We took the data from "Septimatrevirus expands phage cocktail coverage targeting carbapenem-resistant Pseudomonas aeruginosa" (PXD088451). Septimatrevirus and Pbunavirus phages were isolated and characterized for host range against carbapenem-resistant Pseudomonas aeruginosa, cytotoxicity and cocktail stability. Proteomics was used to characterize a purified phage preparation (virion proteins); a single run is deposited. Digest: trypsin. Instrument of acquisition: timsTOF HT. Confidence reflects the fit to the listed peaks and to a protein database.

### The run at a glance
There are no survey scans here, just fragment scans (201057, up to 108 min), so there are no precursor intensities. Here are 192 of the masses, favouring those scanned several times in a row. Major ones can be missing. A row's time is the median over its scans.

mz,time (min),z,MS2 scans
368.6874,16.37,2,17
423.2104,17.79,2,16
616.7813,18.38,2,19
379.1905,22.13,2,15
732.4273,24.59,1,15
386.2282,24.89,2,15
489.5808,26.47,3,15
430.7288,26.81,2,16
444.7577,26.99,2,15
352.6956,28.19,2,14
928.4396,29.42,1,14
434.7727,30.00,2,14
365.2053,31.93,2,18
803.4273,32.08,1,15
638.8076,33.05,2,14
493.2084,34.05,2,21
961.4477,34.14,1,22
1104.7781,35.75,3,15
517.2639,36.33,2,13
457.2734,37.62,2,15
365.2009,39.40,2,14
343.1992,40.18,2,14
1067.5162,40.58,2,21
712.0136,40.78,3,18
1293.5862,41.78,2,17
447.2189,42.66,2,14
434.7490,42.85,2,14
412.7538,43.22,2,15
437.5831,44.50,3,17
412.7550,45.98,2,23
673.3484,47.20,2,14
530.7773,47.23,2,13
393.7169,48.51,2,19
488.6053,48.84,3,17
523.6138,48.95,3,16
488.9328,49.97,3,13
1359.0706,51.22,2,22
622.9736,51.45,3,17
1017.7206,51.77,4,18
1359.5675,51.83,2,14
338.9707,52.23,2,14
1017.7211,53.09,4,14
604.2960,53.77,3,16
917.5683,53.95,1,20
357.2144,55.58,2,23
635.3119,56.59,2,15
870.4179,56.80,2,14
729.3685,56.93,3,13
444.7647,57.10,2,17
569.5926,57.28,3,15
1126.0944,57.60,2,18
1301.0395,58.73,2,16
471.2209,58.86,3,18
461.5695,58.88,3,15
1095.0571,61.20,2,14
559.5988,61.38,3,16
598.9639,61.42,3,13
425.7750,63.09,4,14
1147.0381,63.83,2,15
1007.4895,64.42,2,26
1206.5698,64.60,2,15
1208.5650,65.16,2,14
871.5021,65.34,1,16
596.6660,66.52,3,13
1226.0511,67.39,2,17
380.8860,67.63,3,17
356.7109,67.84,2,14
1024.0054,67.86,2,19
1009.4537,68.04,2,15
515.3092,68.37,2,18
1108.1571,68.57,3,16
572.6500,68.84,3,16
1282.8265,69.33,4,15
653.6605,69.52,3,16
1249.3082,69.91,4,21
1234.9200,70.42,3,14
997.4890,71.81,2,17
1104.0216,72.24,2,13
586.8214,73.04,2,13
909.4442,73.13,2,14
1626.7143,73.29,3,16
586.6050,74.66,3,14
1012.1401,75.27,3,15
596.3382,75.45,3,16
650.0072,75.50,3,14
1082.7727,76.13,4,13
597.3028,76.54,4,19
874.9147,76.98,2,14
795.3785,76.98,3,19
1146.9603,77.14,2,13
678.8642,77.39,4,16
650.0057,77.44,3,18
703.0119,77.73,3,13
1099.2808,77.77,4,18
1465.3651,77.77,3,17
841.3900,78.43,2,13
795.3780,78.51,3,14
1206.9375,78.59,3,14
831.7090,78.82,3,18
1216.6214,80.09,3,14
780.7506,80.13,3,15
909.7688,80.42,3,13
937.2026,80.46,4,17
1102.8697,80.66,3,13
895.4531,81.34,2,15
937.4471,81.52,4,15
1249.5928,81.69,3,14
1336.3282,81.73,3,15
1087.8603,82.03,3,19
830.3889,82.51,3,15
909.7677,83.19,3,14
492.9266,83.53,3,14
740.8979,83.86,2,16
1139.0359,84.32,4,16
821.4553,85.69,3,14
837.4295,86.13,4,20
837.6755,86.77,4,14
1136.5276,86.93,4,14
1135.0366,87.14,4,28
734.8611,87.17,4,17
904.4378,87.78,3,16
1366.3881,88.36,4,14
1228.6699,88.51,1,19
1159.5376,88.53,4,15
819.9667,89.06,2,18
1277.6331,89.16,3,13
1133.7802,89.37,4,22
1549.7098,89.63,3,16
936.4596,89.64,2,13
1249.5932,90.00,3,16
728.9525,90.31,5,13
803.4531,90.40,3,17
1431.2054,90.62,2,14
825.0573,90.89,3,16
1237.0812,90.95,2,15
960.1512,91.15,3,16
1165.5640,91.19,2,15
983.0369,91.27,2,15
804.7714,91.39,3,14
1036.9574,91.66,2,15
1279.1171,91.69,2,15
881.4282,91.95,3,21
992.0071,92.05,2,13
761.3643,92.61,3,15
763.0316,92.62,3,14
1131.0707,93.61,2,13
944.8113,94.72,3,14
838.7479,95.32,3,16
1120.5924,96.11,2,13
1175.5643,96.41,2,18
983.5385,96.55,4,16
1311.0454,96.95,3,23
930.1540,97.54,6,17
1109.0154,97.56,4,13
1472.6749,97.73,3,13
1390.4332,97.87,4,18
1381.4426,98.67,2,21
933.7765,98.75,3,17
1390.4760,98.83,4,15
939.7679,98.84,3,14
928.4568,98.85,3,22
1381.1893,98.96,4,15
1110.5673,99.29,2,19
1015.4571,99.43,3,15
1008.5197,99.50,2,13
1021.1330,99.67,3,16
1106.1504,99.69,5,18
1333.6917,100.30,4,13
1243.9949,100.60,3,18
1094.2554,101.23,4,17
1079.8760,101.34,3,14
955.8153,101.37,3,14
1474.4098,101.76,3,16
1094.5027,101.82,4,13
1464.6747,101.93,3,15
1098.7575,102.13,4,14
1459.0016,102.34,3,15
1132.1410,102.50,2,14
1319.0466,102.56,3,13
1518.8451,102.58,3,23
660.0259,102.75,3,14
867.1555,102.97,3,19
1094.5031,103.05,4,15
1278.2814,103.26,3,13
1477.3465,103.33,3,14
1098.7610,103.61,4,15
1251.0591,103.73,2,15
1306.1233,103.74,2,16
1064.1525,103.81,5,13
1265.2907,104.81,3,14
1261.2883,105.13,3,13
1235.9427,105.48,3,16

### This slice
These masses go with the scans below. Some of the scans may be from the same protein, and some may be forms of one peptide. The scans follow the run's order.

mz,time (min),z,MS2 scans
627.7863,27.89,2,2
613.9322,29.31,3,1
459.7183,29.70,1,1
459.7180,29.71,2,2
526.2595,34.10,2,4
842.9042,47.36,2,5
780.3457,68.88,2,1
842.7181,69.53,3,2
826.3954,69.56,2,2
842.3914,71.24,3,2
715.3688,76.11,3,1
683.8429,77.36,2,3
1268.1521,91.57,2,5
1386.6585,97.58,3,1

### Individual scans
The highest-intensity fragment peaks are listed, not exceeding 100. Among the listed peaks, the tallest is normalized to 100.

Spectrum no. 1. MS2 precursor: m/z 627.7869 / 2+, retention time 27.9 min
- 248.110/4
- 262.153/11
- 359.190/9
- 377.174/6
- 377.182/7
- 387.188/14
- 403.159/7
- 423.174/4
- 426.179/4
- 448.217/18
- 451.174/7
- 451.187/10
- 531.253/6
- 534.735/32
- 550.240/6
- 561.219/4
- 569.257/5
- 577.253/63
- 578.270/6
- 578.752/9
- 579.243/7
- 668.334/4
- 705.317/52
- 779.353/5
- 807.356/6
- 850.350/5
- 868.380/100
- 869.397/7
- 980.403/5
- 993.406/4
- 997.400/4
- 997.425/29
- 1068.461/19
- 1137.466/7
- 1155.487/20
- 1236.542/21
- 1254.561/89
Peak annotations: 262.153 [y2 +SR]; 377.174 [y3 +D]; 448.217 [y4 +A]; 577.253 [y5 +E]; 705.317 [y6 +Q]; 868.380 [y7 +Y]; 997.425 [y8 +E]; 1068.461 [y9 +A]; 534.735 [y9^2]; 1155.487 [y10 +S]; 387.188 [b4]; 550.240 [b5 +Y]; 807.356 [b7 +QE]; 993.406 [b9 +AD]; 426.179 [y7-NH3^2]; 980.403 [y8-NH3]; 1137.466 [y10-H2O]; 359.190 [a4]; 779.353 [a7]; 1254.561 [precursor]
Top hit: VSAEYQEADSR (confidence 99%)

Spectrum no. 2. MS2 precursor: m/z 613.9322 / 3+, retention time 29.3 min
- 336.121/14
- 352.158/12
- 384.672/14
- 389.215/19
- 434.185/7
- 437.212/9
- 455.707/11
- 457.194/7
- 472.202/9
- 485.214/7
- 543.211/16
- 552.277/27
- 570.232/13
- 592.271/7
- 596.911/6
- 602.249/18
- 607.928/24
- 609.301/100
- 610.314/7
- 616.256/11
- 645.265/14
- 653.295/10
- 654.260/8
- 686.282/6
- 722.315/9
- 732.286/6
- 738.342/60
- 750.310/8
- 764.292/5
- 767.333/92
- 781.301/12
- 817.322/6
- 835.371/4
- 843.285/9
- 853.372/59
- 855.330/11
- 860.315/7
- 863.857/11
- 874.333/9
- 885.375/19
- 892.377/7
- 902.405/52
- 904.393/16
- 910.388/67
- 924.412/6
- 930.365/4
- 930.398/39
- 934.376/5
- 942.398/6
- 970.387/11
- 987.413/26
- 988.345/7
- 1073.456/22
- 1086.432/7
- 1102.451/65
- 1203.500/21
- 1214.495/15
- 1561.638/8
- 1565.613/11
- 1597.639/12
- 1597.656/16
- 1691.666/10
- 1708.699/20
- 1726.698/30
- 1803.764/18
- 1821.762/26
Peak annotations: 389.215 [y3 +NQK]; 552.277 [y4 +Y]; 609.301 [y5 +G]; 738.342 [y6 +E]; 853.372 [y7 +D]; 910.388 [y8 +G]; 455.707 [y8^2]; 1073.456 [y9 +Y]; 1597.656 [y14]; 1726.698 [y15 +E]; 863.857 [y15^2]; 437.212 [b4]; 653.295 [b6 +TD]; 767.333 [b7 +N]; 930.398 [b8 +Y]; 987.413 [b9 +G]; 1102.451 [b10 +D]; 616.256 [b11^2 +E]; 1565.613 [b14 +GYN]; 592.271 [y5-NH3]; 835.371 [y7-H2O]; 892.377 [y8-H2O]; 1708.699 [y15-H2O]; 855.330 [y15-NH3^2]; 750.310 [b7-NH3]; 457.194 [b8-NH3^2]; 970.387 [b9-NH3]; 485.214 [b9-H2O^2]; 543.211 [b10-NH3^2]; 902.405 [a8]; 607.928 [precursor-H2O^3]; 336.121 [internal YGD]
Top hit: LEGHTDNYGDEGYNQK (confidence 99%)

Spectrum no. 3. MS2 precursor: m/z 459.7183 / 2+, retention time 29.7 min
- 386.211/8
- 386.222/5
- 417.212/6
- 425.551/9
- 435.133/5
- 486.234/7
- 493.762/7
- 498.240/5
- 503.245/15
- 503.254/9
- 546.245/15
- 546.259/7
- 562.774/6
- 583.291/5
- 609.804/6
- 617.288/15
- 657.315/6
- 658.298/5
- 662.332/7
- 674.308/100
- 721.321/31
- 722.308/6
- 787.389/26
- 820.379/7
Peak annotations: 386.211 [y3 +PNR]; 546.245 [y4 +C[+57.0215]]; 617.288 [y5 +A]; 674.308 [y6 +G]; 787.389 [y7 +L]
Top hit: MLGAC[+57.0215]PNR (confidence 99%)

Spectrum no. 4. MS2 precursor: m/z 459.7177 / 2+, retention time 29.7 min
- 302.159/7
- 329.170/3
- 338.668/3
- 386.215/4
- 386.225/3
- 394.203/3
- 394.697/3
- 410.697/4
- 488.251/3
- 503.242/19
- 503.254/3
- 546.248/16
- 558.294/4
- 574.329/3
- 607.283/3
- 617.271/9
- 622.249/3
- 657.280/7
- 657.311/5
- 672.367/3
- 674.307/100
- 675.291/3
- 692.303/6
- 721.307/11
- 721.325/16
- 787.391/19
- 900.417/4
The same precursor as scan 3 and at about the same time. The peaks in common include that scan's y3, y4, y6 and y7.
Peak annotations: 386.215 [y3 +PNR]; 546.248 [y4 +C[+57.0215]]; 674.307 [y6 +GA]; 787.391 [y7 +L]; 394.203 [y7^2]; 302.159 [b3 +MLG]; 657.280 [y6-NH3]
Top hit: MLGAC[+57.0215]PNR (confidence 99%)

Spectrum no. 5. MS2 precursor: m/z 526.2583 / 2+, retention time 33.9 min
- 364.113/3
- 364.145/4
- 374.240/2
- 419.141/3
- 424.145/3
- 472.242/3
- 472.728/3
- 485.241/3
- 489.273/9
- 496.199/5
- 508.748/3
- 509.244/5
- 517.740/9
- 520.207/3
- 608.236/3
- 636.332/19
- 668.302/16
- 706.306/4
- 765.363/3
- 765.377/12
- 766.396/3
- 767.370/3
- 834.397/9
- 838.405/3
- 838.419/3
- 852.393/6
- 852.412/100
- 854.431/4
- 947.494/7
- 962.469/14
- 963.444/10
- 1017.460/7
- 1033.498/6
Peak annotations: 374.240 [y3 +QVK]; 489.273 [y4 +D]; 636.332 [y5 +F]; 765.377 [y6 +E]; 852.412 [y7 +S]; 472.242 [y4-NH3]; 834.397 [y7-H2O]; 962.469 [y8-H2O]; 963.444 [y8-NH3]; 517.740 [precursor-NH3^2]; 520.207 [internal EFDQ]
Top hit: AQSEFDQVK (confidence 99%)

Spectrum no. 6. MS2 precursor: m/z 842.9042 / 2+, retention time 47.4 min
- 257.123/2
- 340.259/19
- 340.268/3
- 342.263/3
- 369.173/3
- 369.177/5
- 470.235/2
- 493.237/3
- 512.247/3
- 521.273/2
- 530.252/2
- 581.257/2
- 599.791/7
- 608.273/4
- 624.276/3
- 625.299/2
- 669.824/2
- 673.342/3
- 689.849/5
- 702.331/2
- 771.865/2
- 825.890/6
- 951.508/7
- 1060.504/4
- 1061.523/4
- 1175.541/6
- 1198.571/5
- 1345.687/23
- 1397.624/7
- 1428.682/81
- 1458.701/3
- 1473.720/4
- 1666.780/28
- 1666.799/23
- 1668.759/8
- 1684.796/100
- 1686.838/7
Peak annotations: 1060.504 [y10]; 1175.541 [y11 +D]; 1428.682 [y14 +PGV]; 257.123 [b2 +QQ]; 625.299 [b6]; 493.237 [b5-NH3]; 608.273 [b6-NH3]; 1684.796 [precursor]; 369.177 [internal PGVD]; 581.257 [internal PGVDPD]
Top hit: QQPGVDPDAVM[+15.9949]EGVAR (confidence 60%); else something else (confidence 40%)

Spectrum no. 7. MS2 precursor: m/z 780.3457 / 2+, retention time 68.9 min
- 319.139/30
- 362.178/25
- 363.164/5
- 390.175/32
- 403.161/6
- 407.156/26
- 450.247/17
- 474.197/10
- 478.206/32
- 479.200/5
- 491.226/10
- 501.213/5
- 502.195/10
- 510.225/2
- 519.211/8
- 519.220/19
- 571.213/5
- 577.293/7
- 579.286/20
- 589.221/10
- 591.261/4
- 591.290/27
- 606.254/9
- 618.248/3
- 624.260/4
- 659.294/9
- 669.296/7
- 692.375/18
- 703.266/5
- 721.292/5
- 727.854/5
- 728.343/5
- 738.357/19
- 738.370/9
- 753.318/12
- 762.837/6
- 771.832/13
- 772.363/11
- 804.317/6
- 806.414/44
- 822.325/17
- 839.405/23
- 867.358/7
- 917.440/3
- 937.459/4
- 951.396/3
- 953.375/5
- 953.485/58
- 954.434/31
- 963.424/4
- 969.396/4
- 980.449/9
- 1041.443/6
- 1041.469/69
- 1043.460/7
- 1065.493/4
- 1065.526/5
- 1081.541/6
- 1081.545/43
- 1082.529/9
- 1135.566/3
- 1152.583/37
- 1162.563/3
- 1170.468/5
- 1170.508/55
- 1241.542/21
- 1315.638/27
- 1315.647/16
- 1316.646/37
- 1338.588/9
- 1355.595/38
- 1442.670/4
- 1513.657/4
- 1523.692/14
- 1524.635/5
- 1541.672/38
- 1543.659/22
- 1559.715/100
Peak annotations: 478.206 [y4]; 591.290 [y5 +L]; 738.357 [y6 +F]; 839.405 [y7 +T]; 954.434 [y8 +D]; 1041.469 [y9 +S]; 1170.508 [y10 +E]; 1241.542 [y11 +A]; 1355.595 [y12 +N]; 319.139 [b3 +GFN]; 390.175 [b4 +A]; 519.220 [b5 +E]; 606.254 [b6 +S]; 822.325 [b8 +DT]; 969.396 [b9 +F]; 669.296 [y12-H2O^2]; 501.213 [b5-H2O]; 502.195 [b5-NH3]; 589.221 [b6-NH3]; 703.266 [b7-H2O]; 804.317 [b8-H2O]; 951.396 [b9-H2O]; 491.226 [a5]; 771.832 [precursor-NH3^2]
Top hit: GFNAESDTFLDGMR (confidence 99%)

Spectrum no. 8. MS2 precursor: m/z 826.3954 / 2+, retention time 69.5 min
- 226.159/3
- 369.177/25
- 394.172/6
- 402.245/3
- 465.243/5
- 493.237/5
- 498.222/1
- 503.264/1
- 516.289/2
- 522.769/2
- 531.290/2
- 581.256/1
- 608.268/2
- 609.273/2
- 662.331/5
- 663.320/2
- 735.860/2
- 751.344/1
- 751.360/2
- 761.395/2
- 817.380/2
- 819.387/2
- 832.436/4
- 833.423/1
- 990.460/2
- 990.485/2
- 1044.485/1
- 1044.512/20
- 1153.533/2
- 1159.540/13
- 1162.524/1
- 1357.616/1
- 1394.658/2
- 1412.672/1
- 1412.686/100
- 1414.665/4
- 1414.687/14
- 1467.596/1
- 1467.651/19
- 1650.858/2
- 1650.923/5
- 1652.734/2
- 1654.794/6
Peak annotations: 402.245 [y4]; 531.290 [y5 +E]; 662.331 [y6 +M]; 761.395 [y7 +V]; 832.436 [y8 +A]; 1044.512 [y10 +PD]; 522.769 [y10^2]; 1159.540 [y11 +D]; 1412.686 [y14 +PGV]; 394.172 [b4]; 493.237 [b5 +V]; 608.268 [b6 +D]; 990.460 [b10]; 1394.658 [y14-H2O]; 465.243 [a5]; 817.380 [precursor-H2O^2]; 369.177 [internal PGVD]; 581.256 [internal PGVDPD]
Top hit: [-17.0265]-QQPGVDPDAVMEGVAR (confidence 99%)

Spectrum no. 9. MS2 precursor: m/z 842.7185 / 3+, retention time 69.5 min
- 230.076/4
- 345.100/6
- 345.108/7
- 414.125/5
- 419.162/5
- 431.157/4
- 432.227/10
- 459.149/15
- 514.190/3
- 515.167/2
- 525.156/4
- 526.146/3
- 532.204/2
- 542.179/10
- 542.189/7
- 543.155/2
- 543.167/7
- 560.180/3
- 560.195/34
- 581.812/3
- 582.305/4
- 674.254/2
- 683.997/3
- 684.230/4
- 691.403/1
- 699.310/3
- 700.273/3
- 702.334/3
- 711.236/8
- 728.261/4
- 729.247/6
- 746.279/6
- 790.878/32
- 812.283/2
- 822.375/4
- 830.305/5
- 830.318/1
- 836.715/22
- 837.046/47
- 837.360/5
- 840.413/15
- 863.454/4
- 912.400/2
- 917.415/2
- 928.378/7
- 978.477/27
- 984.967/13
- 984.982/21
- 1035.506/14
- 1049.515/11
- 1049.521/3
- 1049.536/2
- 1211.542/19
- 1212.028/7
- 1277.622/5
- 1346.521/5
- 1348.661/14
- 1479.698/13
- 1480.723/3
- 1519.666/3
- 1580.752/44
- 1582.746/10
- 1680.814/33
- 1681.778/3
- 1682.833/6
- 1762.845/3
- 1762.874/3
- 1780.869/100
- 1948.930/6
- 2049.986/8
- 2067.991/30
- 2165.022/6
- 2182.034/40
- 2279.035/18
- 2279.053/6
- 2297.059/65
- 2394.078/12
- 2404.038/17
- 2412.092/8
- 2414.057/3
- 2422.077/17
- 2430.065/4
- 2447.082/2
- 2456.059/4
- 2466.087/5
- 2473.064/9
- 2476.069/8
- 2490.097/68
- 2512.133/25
Peak annotations: 691.403 [y6]; 863.454 [y8 +GD]; 432.227 [y8^2]; 978.477 [y9 +N[+0.9840]]; 1049.515 [y10 +A]; 1277.622 [y12 +DL]; 1348.661 [y13 +A]; 1479.698 [y14 +M]; 1580.752 [y15 +T]; 790.878 [y15^2]; 840.413 [y16^2 +V]; 1780.869 [y17 +T]; 2067.991 [y19 +TW]; 2182.034 [y20 +N]; 2297.059 [y21 +D]; 2412.092 [y22 +D]; 230.076 [b2 +ND]; 345.108 [b3 +D]; 459.149 [b4 +N]; 560.195 [b5 +T]; 746.279 [b6 +W]; 1762.845 [y17-H2O]; 1948.930 [y18-H2O]; 2049.986 [y19-H2O]; 2165.022 [y20-NH3]; 2279.053 [y21-H2O]; 2394.078 [y22-H2O]; 542.189 [b5-H2O]; 543.167 [b5-NH3]; 728.261 [b6-H2O]; 729.247 [b6-NH3]; 830.305 [b7-NH3]; 928.378 [b8-H2O]; 1346.521 [b12-H2O]; 532.204 [a5]; 836.715 [precursor-H2O^3]; 837.046 [precursor-NH3^3]; 419.162 [internal TMAD]
Top hit: NDDNTWTVTMADLAN[+0.9840]GDKETSVK (confidence 99%)

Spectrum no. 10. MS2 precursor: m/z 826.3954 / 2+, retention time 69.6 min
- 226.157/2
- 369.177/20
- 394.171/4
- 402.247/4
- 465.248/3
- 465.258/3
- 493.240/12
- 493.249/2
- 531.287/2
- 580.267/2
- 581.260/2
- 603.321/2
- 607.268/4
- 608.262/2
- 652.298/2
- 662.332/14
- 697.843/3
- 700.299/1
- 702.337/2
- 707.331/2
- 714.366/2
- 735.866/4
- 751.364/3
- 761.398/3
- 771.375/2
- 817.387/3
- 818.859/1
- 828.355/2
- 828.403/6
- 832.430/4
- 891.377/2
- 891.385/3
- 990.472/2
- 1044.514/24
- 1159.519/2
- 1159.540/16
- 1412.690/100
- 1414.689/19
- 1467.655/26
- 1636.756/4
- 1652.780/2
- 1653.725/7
Same precursor as scan 8 and at about the same time. The peaks in common include that scan's y4, y5, y6, y7, y8, y10, y11 and y14.
Peak annotations: 402.247 [y4]; 531.287 [y5 +E]; 662.332 [y6 +M]; 761.398 [y7 +V]; 832.430 [y8 +A]; 1044.514 [y10 +PD]; 1159.540 [y11 +D]; 580.267 [y11^2]; 1412.690 [y14 +PGV]; 394.171 [b4]; 493.240 [b5 +V]; 608.262 [b6 +D]; 891.385 [b9 +PDA]; 697.843 [y14-H2O^2]; 465.248 [a5]; 817.387 [precursor-H2O^2]; 369.177 [internal PGVD]; 581.260 [internal PGVDPD]
Top hit: [-17.0265]-QQPGVDPDAVMEGVAR (confidence 99%)

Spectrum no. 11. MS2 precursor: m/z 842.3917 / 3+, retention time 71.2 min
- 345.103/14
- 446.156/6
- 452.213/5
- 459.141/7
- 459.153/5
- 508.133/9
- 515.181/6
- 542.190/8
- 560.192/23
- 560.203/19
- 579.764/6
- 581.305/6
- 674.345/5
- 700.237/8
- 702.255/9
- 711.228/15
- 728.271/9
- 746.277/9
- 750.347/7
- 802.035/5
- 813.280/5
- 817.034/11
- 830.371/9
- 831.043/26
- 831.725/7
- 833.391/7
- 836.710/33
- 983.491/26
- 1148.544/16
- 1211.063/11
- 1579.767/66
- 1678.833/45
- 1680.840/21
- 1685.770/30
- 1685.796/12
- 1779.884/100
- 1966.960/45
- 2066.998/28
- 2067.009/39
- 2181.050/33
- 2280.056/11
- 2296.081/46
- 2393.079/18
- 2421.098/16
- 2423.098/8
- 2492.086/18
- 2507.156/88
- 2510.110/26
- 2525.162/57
Relative to scan 9, this peptide measures about 0.98 Da lighter. Recurring here: that scan's b3, b4, b5 and b6. Moved by the same mass: that scan's y15 to 1579.767, y17 to 1779.884, y19 to 2067.009, y20 to 2181.050, y21 to 2296.081.
Peak annotations: 581.305 [y11^2]; 674.345 [y13^2 +AD]; 1579.767 [y15 +TM]; 1678.833 [y16 +V]; 1779.884 [y17 +T]; 983.491 [y18^2 +W]; 2067.009 [y19 +T]; 2181.050 [y20 +N]; 2296.081 [y21 +D]; 1148.544 [y21^2]; 345.103 [b3 +NDD]; 459.141 [b4 +N]; 560.192 [b5 +T]; 746.277 [b6 +W]; 2393.079 [y22-H2O]; 542.190 [b5-H2O]; 728.271 [b6-H2O]; 836.710 [precursor-NH3^3]; 2525.162 [precursor]; 446.156 [internal DDNT]
Top hit: NDDNTWTVTMADLANGDKETSVK (confidence 90%)

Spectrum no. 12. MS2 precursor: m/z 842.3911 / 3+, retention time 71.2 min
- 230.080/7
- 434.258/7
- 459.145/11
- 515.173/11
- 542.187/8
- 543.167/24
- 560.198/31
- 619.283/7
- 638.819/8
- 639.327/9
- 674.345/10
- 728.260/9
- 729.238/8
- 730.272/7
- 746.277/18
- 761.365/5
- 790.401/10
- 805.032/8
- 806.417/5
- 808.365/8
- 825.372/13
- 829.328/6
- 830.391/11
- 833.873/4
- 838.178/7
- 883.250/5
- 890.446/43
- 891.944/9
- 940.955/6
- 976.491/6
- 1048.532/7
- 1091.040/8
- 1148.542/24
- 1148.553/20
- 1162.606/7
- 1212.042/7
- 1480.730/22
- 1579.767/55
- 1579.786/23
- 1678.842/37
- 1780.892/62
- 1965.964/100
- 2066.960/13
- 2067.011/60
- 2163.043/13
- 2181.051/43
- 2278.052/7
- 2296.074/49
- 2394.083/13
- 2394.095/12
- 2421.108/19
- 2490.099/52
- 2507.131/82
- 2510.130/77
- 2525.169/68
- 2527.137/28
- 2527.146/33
Same precursor as scan 11 and at about the same time. Recurring here: that scan's b6, y13^2, y15, y16, y19, y20, y21 and y21^2.
Peak annotations: 434.258 [y4]; 806.417 [y7 +DKE]; 1048.532 [y10 +ANG]; 638.819 [y12^2 +DL]; 674.345 [y13^2 +A]; 1579.767 [y15 +TM]; 790.401 [y15^2]; 1678.842 [y16 +V]; 890.446 [y17^2 +T]; 1965.964 [y18 +W]; 2067.011 [y19 +T]; 2181.051 [y20 +N]; 1091.040 [y20^2]; 2296.074 [y21 +D]; 1148.542 [y21^2]; 230.080 [b2 +ND]; 459.145 [b4 +DN]; 560.198 [b5 +T]; 746.277 [b6 +W]; 2163.043 [y20-H2O]; 2278.052 [y21-H2O]; 2394.083 [y22-NH3]; 542.187 [b5-H2O]; 543.167 [b5-NH3]; 728.260 [b6-H2O]; 729.238 [b6-NH3]; 2525.169 [precursor]; 639.327 [y12^2+i]
Top hit: NDDNTWTVTMADLANGDKETSVK (confidence 99%)

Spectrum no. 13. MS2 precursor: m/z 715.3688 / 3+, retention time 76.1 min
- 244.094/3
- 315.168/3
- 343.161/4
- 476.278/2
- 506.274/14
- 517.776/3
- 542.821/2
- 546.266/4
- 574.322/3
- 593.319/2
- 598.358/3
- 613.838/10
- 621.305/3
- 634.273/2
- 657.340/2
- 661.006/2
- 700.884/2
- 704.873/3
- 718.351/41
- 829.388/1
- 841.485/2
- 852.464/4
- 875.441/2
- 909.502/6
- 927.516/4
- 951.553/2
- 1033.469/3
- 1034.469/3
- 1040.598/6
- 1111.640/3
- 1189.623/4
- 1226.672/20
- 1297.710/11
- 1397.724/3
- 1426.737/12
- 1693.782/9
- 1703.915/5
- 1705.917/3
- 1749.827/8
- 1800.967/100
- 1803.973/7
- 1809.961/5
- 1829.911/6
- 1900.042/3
Peak annotations: 506.274 [y4]; 621.305 [y5 +D]; 718.351 [y6 +P]; 1033.469 [y9 +DAE]; 1829.911 [y17]; 315.168 [b3 +KEG]; 598.358 [b6 +LLG]; 927.516 [b9 +LES]; 1040.598 [b10 +I]; 1111.640 [b11 +A]; 1226.672 [b12 +D]; 613.838 [b12^2]; 1297.710 [b13 +A]; 1426.737 [b14 +E]; 829.388 [y7-H2O]; 909.502 [b9-H2O]; 704.873 [b14-H2O^2]; 1034.469 [y9+i]
Top hit: KEGLLGLESIADAEPDPYAR (confidence 99%)

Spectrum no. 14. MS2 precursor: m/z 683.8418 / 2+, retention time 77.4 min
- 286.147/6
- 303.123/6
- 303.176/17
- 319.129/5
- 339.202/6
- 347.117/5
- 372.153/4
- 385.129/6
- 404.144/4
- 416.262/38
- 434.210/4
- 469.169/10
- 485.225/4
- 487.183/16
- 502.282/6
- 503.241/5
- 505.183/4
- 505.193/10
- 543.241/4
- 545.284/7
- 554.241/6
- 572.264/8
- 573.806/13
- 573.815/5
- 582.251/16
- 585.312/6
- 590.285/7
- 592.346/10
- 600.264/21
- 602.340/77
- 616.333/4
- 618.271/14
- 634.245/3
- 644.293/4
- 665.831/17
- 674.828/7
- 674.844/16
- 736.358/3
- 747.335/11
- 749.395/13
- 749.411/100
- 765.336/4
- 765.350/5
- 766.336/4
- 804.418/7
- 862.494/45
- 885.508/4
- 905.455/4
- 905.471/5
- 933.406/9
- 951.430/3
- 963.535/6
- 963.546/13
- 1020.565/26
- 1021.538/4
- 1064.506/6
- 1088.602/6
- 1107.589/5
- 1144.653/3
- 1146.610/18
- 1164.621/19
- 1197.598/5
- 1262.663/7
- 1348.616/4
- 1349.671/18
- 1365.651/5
Peak annotations: 303.176 [y2 +QR]; 416.262 [y3 +L]; 602.340 [y4 +W]; 749.411 [y5 +F]; 862.494 [y6 +L]; 963.546 [y7 +T]; 1020.565 [y8 +G]; 1107.589 [y9 +S]; 1164.621 [y10 +G]; 347.117 [b4]; 404.144 [b5 +G]; 505.193 [b6 +T]; 618.271 [b7 +L]; 765.336 [b8 +F]; 951.430 [b9 +W]; 1064.506 [b10 +L]; 286.147 [y2-NH3]; 585.312 [y4-NH3]; 1146.610 [y10-H2O]; 573.806 [y10-H2O^2]; 487.183 [b6-H2O]; 600.264 [b7-H2O]; 747.335 [b8-H2O]; 933.406 [b9-H2O]; 674.828 [precursor-H2O^2]
Top hit: DSGSGTLFWLQR (confidence 99%)

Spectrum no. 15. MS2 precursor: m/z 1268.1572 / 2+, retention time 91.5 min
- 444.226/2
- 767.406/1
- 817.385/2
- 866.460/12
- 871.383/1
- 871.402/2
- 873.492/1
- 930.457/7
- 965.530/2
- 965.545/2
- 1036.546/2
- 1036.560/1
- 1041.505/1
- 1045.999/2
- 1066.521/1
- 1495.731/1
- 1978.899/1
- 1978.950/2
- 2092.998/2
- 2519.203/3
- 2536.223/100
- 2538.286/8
Peak annotations: 866.460 [y8]; 965.530 [y9 +V]; 817.385 [b6]; 930.457 [b7 +L]
Top hit: YEFYTLLPESEVVVPPEAVPEK (confidence 60%); else something else (confidence 40%)
Likely interfering peptide: GILC[+57.0215]GGPTDAVDMNVYANEIWLK, 2+, precursor 1268.62. Ions: 444.226 [b4]; 871.402 [b9]; 1036.546 [y8]; 1041.505 [b11]; 1495.731 [y12]; 1978.950 [y17]; 2092.998 [y19]

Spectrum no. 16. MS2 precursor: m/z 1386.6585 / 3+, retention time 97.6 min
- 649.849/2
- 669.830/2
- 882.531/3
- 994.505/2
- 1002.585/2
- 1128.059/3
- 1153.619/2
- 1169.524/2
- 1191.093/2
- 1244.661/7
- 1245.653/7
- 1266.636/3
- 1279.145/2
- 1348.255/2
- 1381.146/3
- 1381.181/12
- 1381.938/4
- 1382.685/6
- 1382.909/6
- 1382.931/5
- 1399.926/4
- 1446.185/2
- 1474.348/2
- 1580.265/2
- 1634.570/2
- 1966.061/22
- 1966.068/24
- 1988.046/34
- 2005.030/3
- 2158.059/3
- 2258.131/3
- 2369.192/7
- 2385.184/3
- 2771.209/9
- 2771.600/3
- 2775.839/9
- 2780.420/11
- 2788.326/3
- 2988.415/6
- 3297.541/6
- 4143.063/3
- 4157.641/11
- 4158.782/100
Peak annotations: no assignments
Top hit: no peptide assigned

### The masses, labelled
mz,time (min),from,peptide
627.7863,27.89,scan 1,VSAEYQEADSR
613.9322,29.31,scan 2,LEGHTDNYGDEGYNQK
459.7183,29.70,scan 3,MLGAC[+57.0215]PNR
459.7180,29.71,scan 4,MLGAC[+57.0215]PNR
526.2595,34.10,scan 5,AQSEFDQVK
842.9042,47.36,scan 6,QQPGVDPDAVM[+15.9949]EGVAR (uncertain)
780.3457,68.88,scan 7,GFNAESDTFLDGMR
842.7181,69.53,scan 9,NDDNTWTVTMADLAN[+0.9840]GDKETSVK
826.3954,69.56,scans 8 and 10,[-17.0265]-QQPGVDPDAVMEGVAR
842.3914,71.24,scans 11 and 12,NDDNTWTVTMADLANGDKETSVK
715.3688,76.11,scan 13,KEGLLGLESIADAEPDPYAR
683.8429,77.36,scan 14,DSGSGTLFWLQR
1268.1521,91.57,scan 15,YEFYTLLPESEVVVPPEAVPEK (uncertain)
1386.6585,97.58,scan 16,not assigned